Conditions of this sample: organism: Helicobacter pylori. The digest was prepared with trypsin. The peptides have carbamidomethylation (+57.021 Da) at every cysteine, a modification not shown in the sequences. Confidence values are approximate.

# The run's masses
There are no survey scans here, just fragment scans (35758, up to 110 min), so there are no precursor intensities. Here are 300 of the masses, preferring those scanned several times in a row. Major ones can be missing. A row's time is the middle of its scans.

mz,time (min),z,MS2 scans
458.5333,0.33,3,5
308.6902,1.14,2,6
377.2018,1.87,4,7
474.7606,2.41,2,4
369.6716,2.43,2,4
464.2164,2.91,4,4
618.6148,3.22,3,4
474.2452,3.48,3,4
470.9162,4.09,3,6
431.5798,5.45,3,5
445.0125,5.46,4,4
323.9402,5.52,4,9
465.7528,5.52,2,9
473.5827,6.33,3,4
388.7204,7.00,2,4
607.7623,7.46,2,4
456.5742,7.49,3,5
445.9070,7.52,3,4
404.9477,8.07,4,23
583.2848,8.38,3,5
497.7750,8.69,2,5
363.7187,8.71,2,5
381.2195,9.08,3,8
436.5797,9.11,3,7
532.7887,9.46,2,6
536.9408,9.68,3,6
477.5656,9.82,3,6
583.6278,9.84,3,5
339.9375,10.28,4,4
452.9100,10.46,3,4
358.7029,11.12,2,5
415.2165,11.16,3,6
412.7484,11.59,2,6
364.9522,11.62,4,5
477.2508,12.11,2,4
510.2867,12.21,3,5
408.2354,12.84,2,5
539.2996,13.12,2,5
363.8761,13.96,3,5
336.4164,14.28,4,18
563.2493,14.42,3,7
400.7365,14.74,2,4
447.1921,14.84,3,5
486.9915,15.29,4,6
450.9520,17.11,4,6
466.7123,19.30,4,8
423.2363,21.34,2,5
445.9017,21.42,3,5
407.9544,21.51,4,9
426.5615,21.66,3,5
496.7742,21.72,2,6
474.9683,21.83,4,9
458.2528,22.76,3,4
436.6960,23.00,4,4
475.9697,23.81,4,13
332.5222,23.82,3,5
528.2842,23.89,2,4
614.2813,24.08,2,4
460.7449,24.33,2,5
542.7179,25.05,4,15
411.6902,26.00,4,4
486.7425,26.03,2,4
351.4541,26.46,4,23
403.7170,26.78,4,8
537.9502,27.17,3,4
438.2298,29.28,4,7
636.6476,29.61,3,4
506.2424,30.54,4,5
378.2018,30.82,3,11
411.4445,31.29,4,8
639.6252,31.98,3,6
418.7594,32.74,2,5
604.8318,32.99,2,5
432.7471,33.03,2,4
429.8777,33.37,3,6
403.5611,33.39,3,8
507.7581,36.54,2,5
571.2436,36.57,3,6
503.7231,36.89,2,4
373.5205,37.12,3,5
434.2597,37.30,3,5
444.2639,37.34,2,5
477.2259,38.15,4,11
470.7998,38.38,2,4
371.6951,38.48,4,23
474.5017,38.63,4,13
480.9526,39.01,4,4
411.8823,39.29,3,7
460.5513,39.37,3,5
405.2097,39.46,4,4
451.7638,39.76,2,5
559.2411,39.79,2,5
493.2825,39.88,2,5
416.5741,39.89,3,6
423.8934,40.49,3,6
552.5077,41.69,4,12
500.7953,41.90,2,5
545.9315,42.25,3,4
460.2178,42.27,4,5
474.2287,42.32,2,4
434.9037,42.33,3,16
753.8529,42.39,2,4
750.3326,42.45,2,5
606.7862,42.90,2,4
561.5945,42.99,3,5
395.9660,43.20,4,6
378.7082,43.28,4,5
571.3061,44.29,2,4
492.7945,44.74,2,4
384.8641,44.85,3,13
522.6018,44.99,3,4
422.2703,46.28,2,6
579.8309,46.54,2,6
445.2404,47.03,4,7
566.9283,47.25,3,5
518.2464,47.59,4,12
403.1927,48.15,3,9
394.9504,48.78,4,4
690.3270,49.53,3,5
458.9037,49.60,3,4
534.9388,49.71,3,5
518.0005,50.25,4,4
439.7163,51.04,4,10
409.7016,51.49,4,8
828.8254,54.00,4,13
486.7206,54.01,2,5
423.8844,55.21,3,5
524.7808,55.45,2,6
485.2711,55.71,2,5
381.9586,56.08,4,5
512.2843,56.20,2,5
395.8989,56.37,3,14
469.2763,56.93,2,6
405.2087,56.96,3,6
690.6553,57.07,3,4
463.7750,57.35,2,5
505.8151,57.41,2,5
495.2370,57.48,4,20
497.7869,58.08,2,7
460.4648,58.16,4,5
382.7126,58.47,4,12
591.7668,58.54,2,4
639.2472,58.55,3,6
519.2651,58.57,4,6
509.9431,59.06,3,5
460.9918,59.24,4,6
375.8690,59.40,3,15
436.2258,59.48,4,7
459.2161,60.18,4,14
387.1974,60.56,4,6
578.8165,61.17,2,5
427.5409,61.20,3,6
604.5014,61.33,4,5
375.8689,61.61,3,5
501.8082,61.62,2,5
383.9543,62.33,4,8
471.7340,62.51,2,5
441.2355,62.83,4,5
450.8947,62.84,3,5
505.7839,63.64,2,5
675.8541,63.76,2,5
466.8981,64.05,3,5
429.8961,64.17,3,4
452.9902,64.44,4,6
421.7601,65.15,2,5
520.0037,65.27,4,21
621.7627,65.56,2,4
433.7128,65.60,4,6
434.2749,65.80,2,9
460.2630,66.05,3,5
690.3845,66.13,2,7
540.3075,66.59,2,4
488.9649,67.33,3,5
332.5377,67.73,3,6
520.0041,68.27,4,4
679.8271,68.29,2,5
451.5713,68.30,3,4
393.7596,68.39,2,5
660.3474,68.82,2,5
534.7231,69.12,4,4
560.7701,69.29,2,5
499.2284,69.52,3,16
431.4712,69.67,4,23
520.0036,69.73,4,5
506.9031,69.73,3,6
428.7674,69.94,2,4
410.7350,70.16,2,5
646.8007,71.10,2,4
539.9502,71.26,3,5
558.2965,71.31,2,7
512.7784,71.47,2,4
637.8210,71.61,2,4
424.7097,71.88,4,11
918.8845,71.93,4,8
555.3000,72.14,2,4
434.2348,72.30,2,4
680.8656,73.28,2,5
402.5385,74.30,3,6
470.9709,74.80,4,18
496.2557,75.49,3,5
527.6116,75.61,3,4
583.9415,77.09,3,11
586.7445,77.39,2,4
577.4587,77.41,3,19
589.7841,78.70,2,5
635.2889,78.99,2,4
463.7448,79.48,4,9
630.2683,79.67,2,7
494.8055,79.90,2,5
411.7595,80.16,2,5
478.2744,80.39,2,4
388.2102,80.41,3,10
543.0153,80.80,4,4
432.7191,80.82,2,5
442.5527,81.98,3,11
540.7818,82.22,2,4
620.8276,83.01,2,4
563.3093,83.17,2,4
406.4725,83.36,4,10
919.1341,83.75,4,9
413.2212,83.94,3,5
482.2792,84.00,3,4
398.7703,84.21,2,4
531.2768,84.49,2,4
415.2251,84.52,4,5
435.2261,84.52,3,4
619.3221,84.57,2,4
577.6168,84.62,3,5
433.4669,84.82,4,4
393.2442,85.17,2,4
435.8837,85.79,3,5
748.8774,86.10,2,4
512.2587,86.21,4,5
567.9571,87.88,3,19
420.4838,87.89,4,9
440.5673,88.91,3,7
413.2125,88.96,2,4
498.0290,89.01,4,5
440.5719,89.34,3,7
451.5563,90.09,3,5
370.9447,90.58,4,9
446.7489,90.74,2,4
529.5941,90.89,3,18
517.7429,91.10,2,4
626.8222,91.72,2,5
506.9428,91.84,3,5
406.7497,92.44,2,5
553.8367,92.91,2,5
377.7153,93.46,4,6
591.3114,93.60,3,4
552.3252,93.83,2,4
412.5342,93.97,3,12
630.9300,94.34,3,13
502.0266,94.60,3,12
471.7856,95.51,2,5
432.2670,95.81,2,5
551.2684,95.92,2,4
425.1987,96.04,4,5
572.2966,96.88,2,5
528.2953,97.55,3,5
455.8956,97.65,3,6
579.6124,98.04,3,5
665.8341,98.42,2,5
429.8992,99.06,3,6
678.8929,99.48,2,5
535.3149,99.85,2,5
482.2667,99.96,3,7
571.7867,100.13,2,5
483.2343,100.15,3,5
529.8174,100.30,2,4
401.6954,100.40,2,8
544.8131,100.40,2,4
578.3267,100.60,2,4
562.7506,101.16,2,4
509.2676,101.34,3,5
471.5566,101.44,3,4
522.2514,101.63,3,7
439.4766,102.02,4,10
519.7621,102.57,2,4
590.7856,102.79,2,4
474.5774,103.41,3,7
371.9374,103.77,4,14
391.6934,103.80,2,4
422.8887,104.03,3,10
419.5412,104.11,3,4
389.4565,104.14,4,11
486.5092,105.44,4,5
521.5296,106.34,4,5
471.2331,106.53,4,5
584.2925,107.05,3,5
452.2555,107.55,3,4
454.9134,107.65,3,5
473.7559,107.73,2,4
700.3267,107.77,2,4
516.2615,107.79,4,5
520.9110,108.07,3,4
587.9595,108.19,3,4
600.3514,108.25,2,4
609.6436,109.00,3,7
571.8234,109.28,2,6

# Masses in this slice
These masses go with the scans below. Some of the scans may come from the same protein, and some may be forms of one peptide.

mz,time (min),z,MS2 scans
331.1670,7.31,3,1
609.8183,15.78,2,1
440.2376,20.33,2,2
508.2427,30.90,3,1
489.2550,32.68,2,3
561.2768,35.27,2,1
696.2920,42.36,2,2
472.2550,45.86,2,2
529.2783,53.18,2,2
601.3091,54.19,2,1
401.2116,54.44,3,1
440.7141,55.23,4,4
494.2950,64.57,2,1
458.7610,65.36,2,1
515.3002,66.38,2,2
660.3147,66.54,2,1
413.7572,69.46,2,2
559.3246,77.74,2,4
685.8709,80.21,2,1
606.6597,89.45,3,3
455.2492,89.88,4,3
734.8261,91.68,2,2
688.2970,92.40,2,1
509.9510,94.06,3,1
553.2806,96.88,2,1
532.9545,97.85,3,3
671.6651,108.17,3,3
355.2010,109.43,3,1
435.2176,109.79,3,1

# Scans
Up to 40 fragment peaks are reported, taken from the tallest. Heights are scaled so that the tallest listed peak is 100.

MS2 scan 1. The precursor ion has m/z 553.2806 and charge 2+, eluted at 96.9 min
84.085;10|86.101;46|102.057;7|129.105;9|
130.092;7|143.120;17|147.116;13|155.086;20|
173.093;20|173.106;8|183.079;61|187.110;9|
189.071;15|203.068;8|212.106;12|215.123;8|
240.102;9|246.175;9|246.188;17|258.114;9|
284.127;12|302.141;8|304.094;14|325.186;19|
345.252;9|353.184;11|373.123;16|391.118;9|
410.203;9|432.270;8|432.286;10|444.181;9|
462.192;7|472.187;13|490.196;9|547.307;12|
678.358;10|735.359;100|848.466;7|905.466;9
Fragment assignments: a1 102.057 | y1 147.116 | a2 173.093 | b2-H2O 183.079 | int(SV) 187.110 | int(GM) 189.071 | int(DS) 203.068 | b3-H2O 240.102 | y2 246.188 | b3 258.114 | y3 345.252 | b4-H2O 353.184 | b5-H2O 410.203 | y4 432.286 | y5 547.307 | y6 678.358 | y7 735.359 | y8 848.466 | y9 905.466
Top candidate: EAGLGMDSVVK
Chance of being right: 99%
Protein: RidA family protein (F7218_04450, A0A0L0PCU3) (or a close relative)

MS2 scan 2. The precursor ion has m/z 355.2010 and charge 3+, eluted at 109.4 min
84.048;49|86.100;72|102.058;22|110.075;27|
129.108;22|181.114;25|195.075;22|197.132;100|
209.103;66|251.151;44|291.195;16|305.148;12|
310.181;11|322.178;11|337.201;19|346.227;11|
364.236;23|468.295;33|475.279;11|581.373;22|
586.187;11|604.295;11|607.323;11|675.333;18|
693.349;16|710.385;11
Fragment assignments: nothing assigned
Top candidate: no peptide assigned

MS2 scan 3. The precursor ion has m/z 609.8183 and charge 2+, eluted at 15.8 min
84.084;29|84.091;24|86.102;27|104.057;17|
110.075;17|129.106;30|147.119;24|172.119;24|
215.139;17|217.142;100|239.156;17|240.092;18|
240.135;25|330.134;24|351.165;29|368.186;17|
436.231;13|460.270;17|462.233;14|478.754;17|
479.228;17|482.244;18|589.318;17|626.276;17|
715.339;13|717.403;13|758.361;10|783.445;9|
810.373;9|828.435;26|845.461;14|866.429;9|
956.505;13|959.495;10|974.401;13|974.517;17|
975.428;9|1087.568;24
Fragment assignments: y4 460.270 | y8-H2O^2 478.754 | y5 589.318 | y6 717.403 | y7-NH3 828.435 | y7 845.461
Top candidate: MLEQKEEALK
Chance of being right: 99%
Protein: a variant or close relative of DUF2130 domain-containing protein (HG562_05560, A0AAE7TRG5)

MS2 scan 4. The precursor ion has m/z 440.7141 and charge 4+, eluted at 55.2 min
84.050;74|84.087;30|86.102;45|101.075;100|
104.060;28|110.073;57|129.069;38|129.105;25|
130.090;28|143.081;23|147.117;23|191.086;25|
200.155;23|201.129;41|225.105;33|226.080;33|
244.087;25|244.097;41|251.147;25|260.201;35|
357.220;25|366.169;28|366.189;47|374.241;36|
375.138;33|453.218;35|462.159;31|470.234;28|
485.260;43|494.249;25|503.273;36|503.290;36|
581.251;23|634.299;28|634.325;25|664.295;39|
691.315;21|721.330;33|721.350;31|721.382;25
Fragment assignments: immonium H 110.073 | b2 129.069 | y1 147.117 | b3-H2O 226.080 | b3 244.097 | y2 260.201 | y3-NH3 357.220 | y3 374.241 | int(MEN) 375.138 | b5 494.249 | y4 503.290 | y5 634.325 | b7-H2O 691.315 | y6 721.350
Top candidate: GADIHSQTTQSMENIK
Chance of being right: 90%
Protein: RidA family protein (F7218_04450, A0A0L0PCU3) (or a close relative)

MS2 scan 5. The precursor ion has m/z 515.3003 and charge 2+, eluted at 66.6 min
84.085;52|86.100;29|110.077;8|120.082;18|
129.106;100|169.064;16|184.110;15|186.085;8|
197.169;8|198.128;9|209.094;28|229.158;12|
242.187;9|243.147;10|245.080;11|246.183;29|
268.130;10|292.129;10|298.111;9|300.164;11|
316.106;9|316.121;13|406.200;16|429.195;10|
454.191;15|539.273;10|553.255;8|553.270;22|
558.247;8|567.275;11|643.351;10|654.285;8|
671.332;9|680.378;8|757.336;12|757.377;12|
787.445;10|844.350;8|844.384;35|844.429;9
Fragment assignments: y2-NH3 229.158 | b2 243.147 | y2 246.183 | b5 558.247 | b6 671.332 | y7 787.445
Top candidate: NKEDAILKV
Chance of being right: 90%
Protein: Ribosome-recycling factor (frr, P56398)

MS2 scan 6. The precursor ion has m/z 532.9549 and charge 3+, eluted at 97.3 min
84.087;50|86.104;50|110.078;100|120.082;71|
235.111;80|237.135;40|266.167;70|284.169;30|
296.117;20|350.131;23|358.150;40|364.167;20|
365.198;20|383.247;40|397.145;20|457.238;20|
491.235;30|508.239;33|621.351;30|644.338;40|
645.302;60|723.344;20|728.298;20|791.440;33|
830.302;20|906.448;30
Fragment assignments: nothing assigned
Top candidate: unassigned

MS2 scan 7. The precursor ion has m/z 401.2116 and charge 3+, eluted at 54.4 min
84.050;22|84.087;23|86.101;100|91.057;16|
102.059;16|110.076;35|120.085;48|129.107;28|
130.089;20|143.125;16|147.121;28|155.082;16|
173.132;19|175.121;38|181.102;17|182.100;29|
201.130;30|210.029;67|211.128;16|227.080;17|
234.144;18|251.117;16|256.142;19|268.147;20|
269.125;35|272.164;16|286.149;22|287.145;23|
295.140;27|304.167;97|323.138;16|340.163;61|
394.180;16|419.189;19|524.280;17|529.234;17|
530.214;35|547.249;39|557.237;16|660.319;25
Fragment assignments: y1 175.121 | b3-H2O 269.125 | y2-H2O 286.149 | y2 304.167 | b4-H2O 340.163 | y3 419.189 | b6-H2O 524.280 | y4-H2O 529.234 | y4-NH3 530.214 | y4 547.249 | y5 660.319
Top candidate: QASALALQDER
Chance of being right: 99%
Protein: DUF2130 domain-containing protein (HG562_05560, A0AAE7TRG5)

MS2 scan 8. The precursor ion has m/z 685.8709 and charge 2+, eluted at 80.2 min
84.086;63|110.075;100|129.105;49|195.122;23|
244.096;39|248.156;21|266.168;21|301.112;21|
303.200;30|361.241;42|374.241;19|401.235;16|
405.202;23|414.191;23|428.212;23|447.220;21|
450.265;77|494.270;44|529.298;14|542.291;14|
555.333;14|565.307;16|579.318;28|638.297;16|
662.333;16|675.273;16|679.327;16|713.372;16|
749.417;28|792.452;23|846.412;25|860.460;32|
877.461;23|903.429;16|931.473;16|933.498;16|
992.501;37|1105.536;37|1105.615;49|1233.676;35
Fragment assignments: b2-H2O 248.156 | int(DQG) 301.112 | y3 303.200 | b3-H2O 361.241 | int(QGIE) 428.212 | int(GIEF) 447.220 | y4 450.265 | b4 494.270 | y5 579.318 | b6-NH3 662.333 | y7 749.417 | b7 792.452 | y8-NH3 860.460 | y8 877.461 | y9 992.501 | y11 1233.676
Top candidate: HKLDQGIEFGVK
Chance of being right: 99%
Protein: Hop family outer membrane protein HopF (hopF, A0A7K1NYD2)

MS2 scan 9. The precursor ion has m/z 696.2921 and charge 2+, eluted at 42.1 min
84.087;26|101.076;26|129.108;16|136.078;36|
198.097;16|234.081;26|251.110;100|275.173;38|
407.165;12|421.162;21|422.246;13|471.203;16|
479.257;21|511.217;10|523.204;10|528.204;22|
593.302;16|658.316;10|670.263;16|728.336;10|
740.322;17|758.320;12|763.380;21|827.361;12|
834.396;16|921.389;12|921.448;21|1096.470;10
Fragment assignments: immonium Y 136.078 | y3 275.173 | y4 422.246 | y5 479.257 | y6 593.302 | y8 827.361 | y11-NH3 1096.470
Top candidate: DYQSASM[+15.9949]NGFGAK
Chance of being right: 90%
Protein: Hop family outer membrane protein HopF (hopF, A0A7K1NYD2)

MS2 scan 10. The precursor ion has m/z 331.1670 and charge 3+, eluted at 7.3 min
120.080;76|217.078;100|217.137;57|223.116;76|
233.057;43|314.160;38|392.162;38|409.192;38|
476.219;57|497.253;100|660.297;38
Fragment assignments: nothing assigned
Top candidate: no confident match

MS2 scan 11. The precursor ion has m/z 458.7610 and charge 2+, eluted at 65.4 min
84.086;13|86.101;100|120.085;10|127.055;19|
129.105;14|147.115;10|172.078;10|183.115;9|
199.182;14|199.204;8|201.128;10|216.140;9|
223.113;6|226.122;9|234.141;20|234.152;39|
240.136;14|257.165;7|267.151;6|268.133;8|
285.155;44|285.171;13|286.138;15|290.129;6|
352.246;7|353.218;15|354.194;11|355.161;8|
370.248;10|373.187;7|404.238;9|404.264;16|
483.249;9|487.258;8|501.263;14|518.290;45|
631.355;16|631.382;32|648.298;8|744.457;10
Fragment assignments: y1 147.115 | y2 234.141 | b3-H2O 268.133 | int(ING) 285.155 | b3 286.138 | y5-NH3 501.263 | y5 518.290 | y6 631.382 | y7 744.457
Top candidate: GDIINGISK
Chance of being right: 98%
Protein: Phospho-2-dehydro-3-deoxyheptonate aldolase (HGK51_00620, A0ABD7CAH2)

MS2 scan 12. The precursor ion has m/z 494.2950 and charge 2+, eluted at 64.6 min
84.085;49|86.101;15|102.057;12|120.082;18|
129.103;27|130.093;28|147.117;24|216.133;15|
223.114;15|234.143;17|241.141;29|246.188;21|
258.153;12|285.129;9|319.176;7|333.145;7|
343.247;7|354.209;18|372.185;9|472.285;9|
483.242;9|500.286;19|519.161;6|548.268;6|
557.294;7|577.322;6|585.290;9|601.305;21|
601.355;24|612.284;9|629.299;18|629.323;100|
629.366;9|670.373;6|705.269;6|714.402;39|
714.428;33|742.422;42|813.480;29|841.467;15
Fragment assignments: y1-H2O 129.103 | b2 258.153 | a3 343.247 | b3-NH3 354.209 | a4 472.285 | b4 500.286 | b5 629.323 | b6 742.422 | a7 813.480 | b7 841.467
Top candidate: TRLEELVK
Chance of being right: 90%
Protein: HlyC/CorC family transporter (DB721_07725, A0A7Z6SQH6)

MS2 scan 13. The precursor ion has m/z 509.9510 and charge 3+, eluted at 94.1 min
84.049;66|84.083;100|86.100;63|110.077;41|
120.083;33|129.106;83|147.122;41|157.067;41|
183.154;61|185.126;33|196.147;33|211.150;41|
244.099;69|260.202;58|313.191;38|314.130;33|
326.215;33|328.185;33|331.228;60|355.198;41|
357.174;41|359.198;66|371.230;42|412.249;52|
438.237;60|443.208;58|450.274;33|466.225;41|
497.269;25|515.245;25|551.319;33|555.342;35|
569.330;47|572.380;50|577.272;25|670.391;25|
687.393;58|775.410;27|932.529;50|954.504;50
Fragment assignments: y3 331.228 | b3 359.198 | b4-H2O 438.237 | b5-H2O 551.319 | y5-NH3 555.342 | b5 569.330 | y5 572.380 | y6 687.393
Top candidate: KETPLNASDQLALK
Chance of being right: 90%
Protein: Flagellar hook-length control protein (BIZ48_06530, A0A1Q9JC78)

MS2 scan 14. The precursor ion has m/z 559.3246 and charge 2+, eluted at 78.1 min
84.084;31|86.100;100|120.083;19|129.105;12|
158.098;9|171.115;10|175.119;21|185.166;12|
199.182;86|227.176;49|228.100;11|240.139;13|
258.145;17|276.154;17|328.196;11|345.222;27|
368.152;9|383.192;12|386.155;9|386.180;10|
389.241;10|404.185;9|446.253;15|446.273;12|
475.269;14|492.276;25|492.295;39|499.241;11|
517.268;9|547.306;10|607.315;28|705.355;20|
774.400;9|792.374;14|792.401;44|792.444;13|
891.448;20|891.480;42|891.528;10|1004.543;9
Fragment assignments: a2 199.182 | b2 227.176 | y2-H2O 258.145 | y2 276.154 | y3 389.241 | y4 446.253 | y5 547.306 | y8-H2O 774.400 | y8 792.401 | y9 891.480 | y10 1004.543
Top candidate: ILVSGTTGLEK
Chance of being right: 99%
Protein: 4-hydroxy-tetrahydrodipicolinate reductase (dapB, A0ABD7CC77)

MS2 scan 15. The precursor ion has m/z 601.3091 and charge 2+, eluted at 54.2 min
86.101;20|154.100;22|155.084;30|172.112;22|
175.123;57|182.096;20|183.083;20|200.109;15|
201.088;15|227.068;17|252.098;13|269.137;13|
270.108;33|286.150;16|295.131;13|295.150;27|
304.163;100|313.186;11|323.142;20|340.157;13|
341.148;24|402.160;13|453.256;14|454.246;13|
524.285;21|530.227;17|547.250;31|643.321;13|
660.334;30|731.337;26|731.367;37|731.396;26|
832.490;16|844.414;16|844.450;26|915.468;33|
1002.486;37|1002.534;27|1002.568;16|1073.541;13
The same neutral mass as scan 7, in a different charge state and at about the same time. Shared peaks include scan 7's y2, y4 and y5.
Fragment assignments: b2-H2O 182.096 | b3-NH3 270.108 | y2-H2O 286.150 | y2 304.163 | int(ALQ) 313.186 | b4-H2O 340.157 | b4-NH3 341.148 | y3-NH3 402.160 | b6-H2O 524.285 | y4-NH3 530.227 | y4 547.250 | y5 660.334 | y6 731.367 | y7 844.450 | y9 1002.534 | y10 1073.541
Top candidate: QASALALQDER
Chance of being right: 99%
Protein: DUF2130 domain-containing protein (HG562_05560, A0AAE7TRG5)

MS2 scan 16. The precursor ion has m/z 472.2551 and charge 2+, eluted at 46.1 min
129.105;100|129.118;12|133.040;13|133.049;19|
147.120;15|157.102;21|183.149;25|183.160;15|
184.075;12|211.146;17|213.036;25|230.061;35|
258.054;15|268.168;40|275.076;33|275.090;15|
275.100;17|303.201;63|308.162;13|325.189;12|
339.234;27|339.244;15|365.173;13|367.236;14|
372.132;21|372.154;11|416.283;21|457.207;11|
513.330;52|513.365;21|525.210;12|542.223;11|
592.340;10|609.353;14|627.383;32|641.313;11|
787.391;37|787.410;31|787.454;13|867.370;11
Fragment assignments: y3 303.201 | int(CNP) 372.132 | y4 416.283 | y5 513.330 | y6 627.383 | b6 641.313 | y7 787.410
Top candidate: GVCNPIGVK
Chance of being right: 99%
Protein: Phospho-2-dehydro-3-deoxyheptonate aldolase (HGK51_00620, A0ABD7CAH2)

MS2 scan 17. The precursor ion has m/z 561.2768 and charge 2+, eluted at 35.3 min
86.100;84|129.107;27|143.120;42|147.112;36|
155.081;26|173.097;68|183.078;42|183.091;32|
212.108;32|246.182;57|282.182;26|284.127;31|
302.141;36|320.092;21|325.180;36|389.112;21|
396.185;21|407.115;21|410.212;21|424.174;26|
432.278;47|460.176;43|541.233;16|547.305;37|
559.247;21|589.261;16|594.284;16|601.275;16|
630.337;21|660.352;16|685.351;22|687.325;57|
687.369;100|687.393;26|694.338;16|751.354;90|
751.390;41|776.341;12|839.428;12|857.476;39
Compared with scan 1, this peptide measures about 15.99 Da heavier. Recurring here: scan 1's y1, y2, y4 and y5. Moved by the same mass: scan 1's y6 to 694.338, y7 to 751.354.
Fragment assignments: y1 147.112 | y2 246.182 | y4 432.278 | y5 547.305 | y6-CH4SO 630.337 | y6 694.338 | y7 751.354
Top candidate: EAGLGM[+15.9949]DSVVK
Chance of being right: 99%
Protein: RidA family protein (F7218_04450, A0A0L0PCU3) (or a close relative)

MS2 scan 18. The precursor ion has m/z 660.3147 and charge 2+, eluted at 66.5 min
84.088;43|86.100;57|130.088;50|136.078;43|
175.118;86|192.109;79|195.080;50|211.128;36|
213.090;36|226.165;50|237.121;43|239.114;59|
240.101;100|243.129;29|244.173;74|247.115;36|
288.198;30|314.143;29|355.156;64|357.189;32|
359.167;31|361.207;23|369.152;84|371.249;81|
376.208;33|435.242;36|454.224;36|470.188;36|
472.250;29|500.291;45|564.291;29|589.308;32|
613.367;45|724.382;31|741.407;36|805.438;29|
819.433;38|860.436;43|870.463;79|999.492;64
Fragment assignments: immonium L/I 86.100 | y1 175.118 | b2-H2O 239.114 | b2-NH3 240.101 | y2 288.198 | y3 435.242 | y4-CH4SO 500.291 | y4 564.291 | y6 805.438
Top candidate: QQEEQLEM[+15.9949]LR
Chance of being right: 99%
Protein: DUF2130 domain-containing protein (HG562_05560, A0AAE7TRG5)

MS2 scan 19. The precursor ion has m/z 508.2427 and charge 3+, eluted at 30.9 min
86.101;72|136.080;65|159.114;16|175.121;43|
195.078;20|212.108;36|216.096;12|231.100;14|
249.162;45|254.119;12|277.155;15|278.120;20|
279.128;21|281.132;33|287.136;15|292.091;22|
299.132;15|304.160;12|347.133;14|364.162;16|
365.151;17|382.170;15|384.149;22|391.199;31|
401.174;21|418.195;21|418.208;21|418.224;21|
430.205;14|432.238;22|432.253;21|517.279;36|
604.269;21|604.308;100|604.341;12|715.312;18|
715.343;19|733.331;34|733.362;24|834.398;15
Fragment assignments: y1 175.121 | a2 249.162 | b2 277.155 | y2-NH3 287.136 | y2 304.160 | b3 391.199 | y3-NH3 401.174 | y3 418.208 | y4 517.279 | y5 604.308 | y6-H2O 715.343 | y7 834.398
Top candidate: IYNPNSTESVNER
Chance of being right: 99%
Protein: Ribonucleoside-diphosphate reductase subunit beta (nrdB, P55983)

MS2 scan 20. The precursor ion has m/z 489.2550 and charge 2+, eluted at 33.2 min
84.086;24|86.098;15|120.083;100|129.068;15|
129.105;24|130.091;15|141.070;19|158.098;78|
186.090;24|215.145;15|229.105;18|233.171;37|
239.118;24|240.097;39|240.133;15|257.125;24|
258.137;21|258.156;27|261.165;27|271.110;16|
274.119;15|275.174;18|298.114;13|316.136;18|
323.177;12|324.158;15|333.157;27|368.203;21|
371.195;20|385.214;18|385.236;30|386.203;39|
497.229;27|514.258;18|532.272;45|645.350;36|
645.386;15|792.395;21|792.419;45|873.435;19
Fragment assignments: immonium L/I 86.098 | immonium F 120.083 | b2 186.090 | y2 275.174 | y5^2 323.177 | b3 333.157 | int(LEQ) 371.195 | y3-NH3 386.203 | y4-H2O 514.258 | y4 532.272 | y5 645.350 | y6 792.419
Top candidate: NAFLEQQK
Chance of being right: 95%
Protein: DUF2130 domain-containing protein (HG562_05560, A0AAE7TRG5)

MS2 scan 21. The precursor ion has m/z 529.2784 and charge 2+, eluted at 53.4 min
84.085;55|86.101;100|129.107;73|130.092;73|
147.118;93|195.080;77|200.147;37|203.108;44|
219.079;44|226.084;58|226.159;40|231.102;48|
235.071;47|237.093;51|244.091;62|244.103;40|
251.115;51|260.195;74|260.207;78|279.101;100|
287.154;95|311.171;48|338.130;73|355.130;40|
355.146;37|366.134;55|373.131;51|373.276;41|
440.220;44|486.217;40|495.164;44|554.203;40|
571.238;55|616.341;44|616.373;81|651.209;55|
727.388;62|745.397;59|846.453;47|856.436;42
Fragment assignments: b2-NH3 195.080 | y2 260.195 | int(EEN) 373.131 | y3 373.276 | int(EENI) 486.217 | b5-NH3 554.203 | b5 571.238 | y5 616.373 | y6-H2O 727.388 | y6 745.397 | y7 846.453
Top candidate: NPTEENILK
Chance of being right: 99%
Protein: Ribonucleoside-diphosphate reductase subunit beta (nrdB, P55983)

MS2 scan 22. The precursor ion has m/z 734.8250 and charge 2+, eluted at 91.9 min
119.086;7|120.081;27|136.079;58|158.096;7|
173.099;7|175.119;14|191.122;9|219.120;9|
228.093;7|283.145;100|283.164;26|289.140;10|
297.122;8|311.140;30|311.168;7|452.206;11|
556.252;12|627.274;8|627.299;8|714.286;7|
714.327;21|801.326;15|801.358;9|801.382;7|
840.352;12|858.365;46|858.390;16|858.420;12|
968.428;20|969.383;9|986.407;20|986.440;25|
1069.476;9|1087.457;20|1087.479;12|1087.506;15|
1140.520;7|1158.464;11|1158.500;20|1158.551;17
Fragment assignments: immonium F 120.081 | y1 175.119 | a2 283.145 | b2 311.140 | y4 556.252 | y5 627.299 | y6 714.327 | y7 801.358 | y8-H2O 840.352 | y8 858.365 | y9-H2O 968.428 | y9 986.440 | y10-H2O 1069.476 | y10 1087.479 | y11-H2O 1140.520 | y11 1158.500
Top candidate: YFATQGSSASYMR
Chance of being right: 99%
Protein: Hop family outer membrane protein HopF (hopF, A0A7K1NYD2)

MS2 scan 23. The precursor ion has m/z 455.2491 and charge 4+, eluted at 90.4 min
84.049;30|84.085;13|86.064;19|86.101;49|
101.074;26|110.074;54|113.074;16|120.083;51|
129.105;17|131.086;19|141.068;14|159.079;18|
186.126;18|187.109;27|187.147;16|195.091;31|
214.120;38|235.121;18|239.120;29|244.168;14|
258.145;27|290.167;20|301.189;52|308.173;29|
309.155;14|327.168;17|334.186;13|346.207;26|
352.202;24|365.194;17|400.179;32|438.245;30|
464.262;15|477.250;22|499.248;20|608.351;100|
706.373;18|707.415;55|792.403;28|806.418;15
Fragment assignments: immonium H 110.074 | immonium F 120.083 | b2-H2O 141.068 | b2 159.079 | y2 244.168 | y3 301.189 | int(GLH) 308.173 | int(PTQ-H2O) 309.155 | int(PTQ) 327.168 | int(LTH-H2O) 334.186 | int(LTH) 352.202 | int(GLHG) 365.194 | y4 438.245 | y6 608.351 | y7 707.415
Top candidate: GTLTHPTQQFVGLHGPK
Chance of being right: 90%
Protein: 2-oxoacid:ferredoxin oxidoreductase subunit alpha (RGC53_05220, A0A293SDE7)

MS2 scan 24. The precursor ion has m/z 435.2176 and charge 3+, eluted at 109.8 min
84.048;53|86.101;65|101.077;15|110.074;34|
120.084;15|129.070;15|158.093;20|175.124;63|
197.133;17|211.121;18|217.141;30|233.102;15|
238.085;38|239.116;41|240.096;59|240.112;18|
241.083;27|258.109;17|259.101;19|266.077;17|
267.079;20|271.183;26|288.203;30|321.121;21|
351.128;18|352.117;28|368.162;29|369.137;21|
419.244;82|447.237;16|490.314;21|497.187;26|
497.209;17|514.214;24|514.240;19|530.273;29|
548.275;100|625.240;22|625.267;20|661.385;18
Fragment assignments: y1-NH3 158.093 | b2-H2O 239.116 | b2-NH3 240.096 | y2 288.203 | b3-H2O 368.162 | b3-NH3 369.137 | y3 419.244 | y4-H2O 530.273 | y4 548.275 | b5-H2O 625.267
Top candidate: QQEEQLEMLR
Chance of being right: 90%
Protein: DUF2130 domain-containing protein (HG562_05560, A0AAE7TRG5)

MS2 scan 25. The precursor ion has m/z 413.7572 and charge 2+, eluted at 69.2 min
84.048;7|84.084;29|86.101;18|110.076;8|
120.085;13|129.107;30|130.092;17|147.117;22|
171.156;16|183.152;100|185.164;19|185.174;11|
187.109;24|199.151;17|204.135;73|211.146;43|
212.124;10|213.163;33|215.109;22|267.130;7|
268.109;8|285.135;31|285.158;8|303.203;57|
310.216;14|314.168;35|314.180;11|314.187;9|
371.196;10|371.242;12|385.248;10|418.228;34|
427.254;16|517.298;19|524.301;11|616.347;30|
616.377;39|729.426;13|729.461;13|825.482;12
Fragment assignments: a2 183.152 | y2-NH3 187.109 | y2 204.135 | b2 211.146 | y3 303.203 | b3 310.216 | int(VDVG) 371.196 | y4 418.228 | int(LVVD) 427.254 | y5 517.298 | b5 524.301 | y6 616.377 | y7 729.461
Top candidate: PLVVDVGK
Chance of being right: 99%
Protein: Hop family outer membrane protein HopF (hopF, A0A7K1NYD2)

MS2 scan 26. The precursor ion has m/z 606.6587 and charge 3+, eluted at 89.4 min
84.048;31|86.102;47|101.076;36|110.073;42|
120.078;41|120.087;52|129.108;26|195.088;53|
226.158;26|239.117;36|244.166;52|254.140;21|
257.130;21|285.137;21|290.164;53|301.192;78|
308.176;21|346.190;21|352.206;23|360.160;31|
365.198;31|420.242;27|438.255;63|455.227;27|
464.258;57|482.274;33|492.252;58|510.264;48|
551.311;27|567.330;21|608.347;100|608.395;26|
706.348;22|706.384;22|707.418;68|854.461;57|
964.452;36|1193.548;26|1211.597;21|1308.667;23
Same neutral mass as scan 23, in a different charge state. The peaks in common include that scan's y2, y3, y6 and y7.
Fragment assignments: immonium H 110.073 | immonium F 120.078 | y2 244.166 | y3 301.192 | int(PTQQ) 455.227 | a5 482.274 | b5-H2O 492.252 | b5 510.264 | y6 608.347 | y7 707.418
Top candidate: GTLTHPTQQFVGLHGPK
Chance of being right: 90%
Protein: 2-oxoacid:ferredoxin oxidoreductase subunit alpha (RGC53_05220, A0A293SDE7)

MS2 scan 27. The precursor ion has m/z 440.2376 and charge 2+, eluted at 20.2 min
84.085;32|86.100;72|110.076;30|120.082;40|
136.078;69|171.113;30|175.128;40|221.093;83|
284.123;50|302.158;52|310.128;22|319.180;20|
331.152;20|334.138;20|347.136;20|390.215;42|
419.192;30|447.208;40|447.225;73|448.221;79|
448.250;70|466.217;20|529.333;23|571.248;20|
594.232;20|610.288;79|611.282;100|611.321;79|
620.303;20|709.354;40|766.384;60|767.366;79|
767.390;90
Fragment assignments: immonium Y 136.078 | b2 171.113 | y4 390.215 | y5 447.225 | y6 610.288 | y7 709.354 | y8 766.384
Top candidate: IGVYGASGR
Chance of being right: 99%
Protein: 4-hydroxy-tetrahydrodipicolinate reductase (dapB, A0ABD7CC77)

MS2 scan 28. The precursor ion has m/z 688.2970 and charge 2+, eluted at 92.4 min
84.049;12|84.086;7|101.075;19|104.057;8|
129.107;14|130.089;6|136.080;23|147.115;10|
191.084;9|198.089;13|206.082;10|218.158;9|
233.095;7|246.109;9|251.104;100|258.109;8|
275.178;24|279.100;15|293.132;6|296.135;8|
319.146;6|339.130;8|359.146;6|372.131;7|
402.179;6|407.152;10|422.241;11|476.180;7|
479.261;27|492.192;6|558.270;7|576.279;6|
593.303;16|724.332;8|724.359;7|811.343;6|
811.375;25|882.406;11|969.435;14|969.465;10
Compared with scan 9, this peptide measures about 15.99 Da lighter. Shared peaks include that scan's y4, y5 and y6. Moved by the same mass: scan 9's y8 to 811.375.
Fragment assignments: y1 147.115 | int(SAS) 246.109 | a2 251.104 | b2 279.100 | b3 407.152 | y4 422.241 | b4-H2O 476.180 | y5 479.261 | y6-NH3 576.279 | y6 593.303 | y7 724.332 | y8 811.375 | y9 882.406 | y10 969.435
Top candidate: DYQSASMNGFGAK
Chance of being right: 99%
Protein: Hop family outer membrane protein HopF (hopF, A0A7K1NYD2)

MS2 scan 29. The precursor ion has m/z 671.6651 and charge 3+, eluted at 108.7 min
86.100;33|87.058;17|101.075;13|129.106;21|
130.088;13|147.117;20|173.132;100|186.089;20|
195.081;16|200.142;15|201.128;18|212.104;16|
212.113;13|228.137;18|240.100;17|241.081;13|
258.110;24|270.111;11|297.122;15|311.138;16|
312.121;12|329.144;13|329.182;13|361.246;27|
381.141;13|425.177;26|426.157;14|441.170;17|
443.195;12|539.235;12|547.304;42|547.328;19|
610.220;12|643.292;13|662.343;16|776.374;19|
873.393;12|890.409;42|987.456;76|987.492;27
Fragment assignments: y1-NH3 130.088 | a2 173.132 | int(QEA) 329.144 | b3 329.182 | y3 361.246 | int(PNND) 441.170 | y5 547.304 | y6 662.343 | y7 776.374 | y8-NH3 873.393 | y8 890.409 | y9 987.492
Top candidate: SIQEANIGVNPNNDGETIK
Chance of being right: 90%
Protein: Ribosome-recycling factor (frr, P56398)

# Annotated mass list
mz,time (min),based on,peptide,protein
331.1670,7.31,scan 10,no label,-
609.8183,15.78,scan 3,MLEQKEEALK,a variant or close relative of DUF2130 domain-containing protein (A0AAE7TRG5)
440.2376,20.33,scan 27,IGVYGASGR,dapB
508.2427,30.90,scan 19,IYNPNSTESVNER,nrdB
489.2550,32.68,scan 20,NAFLEQQK,DUF2130 domain-containing protein (A0AAE7TRG5)
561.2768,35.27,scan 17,EAGLGM[+15.9949]DSVVK,RidA family protein (A0A0L0PCU3) (or a close relative)
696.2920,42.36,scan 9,DYQSASM[+15.9949]NGFGAK,hopF
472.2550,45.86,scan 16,GVCNPIGVK,Phospho-2-dehydro-3-deoxyheptonate aldolase (A0ABD7CAH2)
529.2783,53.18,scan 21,NPTEENILK,nrdB
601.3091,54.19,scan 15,QASALALQDER,DUF2130 domain-containing protein (A0AAE7TRG5)
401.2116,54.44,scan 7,QASALALQDER,DUF2130 domain-containing protein (A0AAE7TRG5)
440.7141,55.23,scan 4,GADIHSQTTQSMENIK,RidA family protein (A0A0L0PCU3) (or a close relative)
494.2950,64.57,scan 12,TRLEELVK,HlyC/CorC family transporter (A0A7Z6SQH6)
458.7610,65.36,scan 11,GDIINGISK,Phospho-2-dehydro-3-deoxyheptonate aldolase (A0ABD7CAH2)
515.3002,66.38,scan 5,NKEDAILKV,frr
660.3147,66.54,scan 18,QQEEQLEM[+15.9949]LR,DUF2130 domain-containing protein (A0AAE7TRG5)
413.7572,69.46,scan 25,PLVVDVGK,hopF
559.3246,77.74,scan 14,ILVSGTTGLEK,dapB
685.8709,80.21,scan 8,HKLDQGIEFGVK,hopF
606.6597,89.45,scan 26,GTLTHPTQQFVGLHGPK,2-oxoacid:ferredoxin oxidoreductase subunit alpha (A0A293SDE7)
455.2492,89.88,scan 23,GTLTHPTQQFVGLHGPK,2-oxoacid:ferredoxin oxidoreductase subunit alpha (A0A293SDE7)
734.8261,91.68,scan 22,YFATQGSSASYMR,hopF
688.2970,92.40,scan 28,DYQSASMNGFGAK,hopF
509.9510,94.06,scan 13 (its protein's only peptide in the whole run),KETPLNASDQLALK,Flagellar hook-length control protein (A0A1Q9JC78) (rests on one peptide)
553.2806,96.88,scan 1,EAGLGMDSVVK,RidA family protein (A0A0L0PCU3) (or a close relative)
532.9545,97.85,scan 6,no label,-
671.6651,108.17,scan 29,SIQEANIGVNPNNDGETIK,frr
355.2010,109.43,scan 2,no label,-
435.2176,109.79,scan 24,QQEEQLEMLR,DUF2130 domain-containing protein (A0AAE7TRG5)

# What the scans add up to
- Scans 1, 4 and 17: 2 peptides of RidA family protein (F7218_04450, A0A0L0PCU3). These scans cover residues 44-59 and 64-74 of its 125 residues. Each could also come from a close relative.
- Scans 3, 7, 15, 18, 20 and 24: 4 peptides of DUF2130 domain-containing protein (HG562_05560, A0AAE7TRG5) or of its close relatives.
- Scans 5 and 29: 2 peptides of Ribosome-recycling factor (frr, P56398). These scans cover residues 81-99 and 177-185 of its 185 residues.
- Scans 8, 9, 22, 25 and 28: 4 peptides of Hop family outer membrane protein HopF (hopF, A0A7K1NYD2). These scans cover residues 136-143, 308-320, 437-448 and 456-468 of its 480 residues.
- Scans 11 and 16: 2 peptides of Phospho-2-dehydro-3-deoxyheptonate aldolase (HGK51_00620, A0ABD7CAH2). These scans cover residues 135-143 and 282-290 of its 449 residues.
- Scans 14 and 27: 2 peptides of 4-hydroxy-tetrahydrodipicolinate reductase (dapB, A0ABD7CC77). These scans cover residues 3-11 and 87-97 of its 254 residues.
- Scans 19 and 21: 2 peptides of Ribonucleoside-diphosphate reductase subunit beta (nrdB, P55983). These scans cover residues 8-20 and 168-176 of its 341 residues.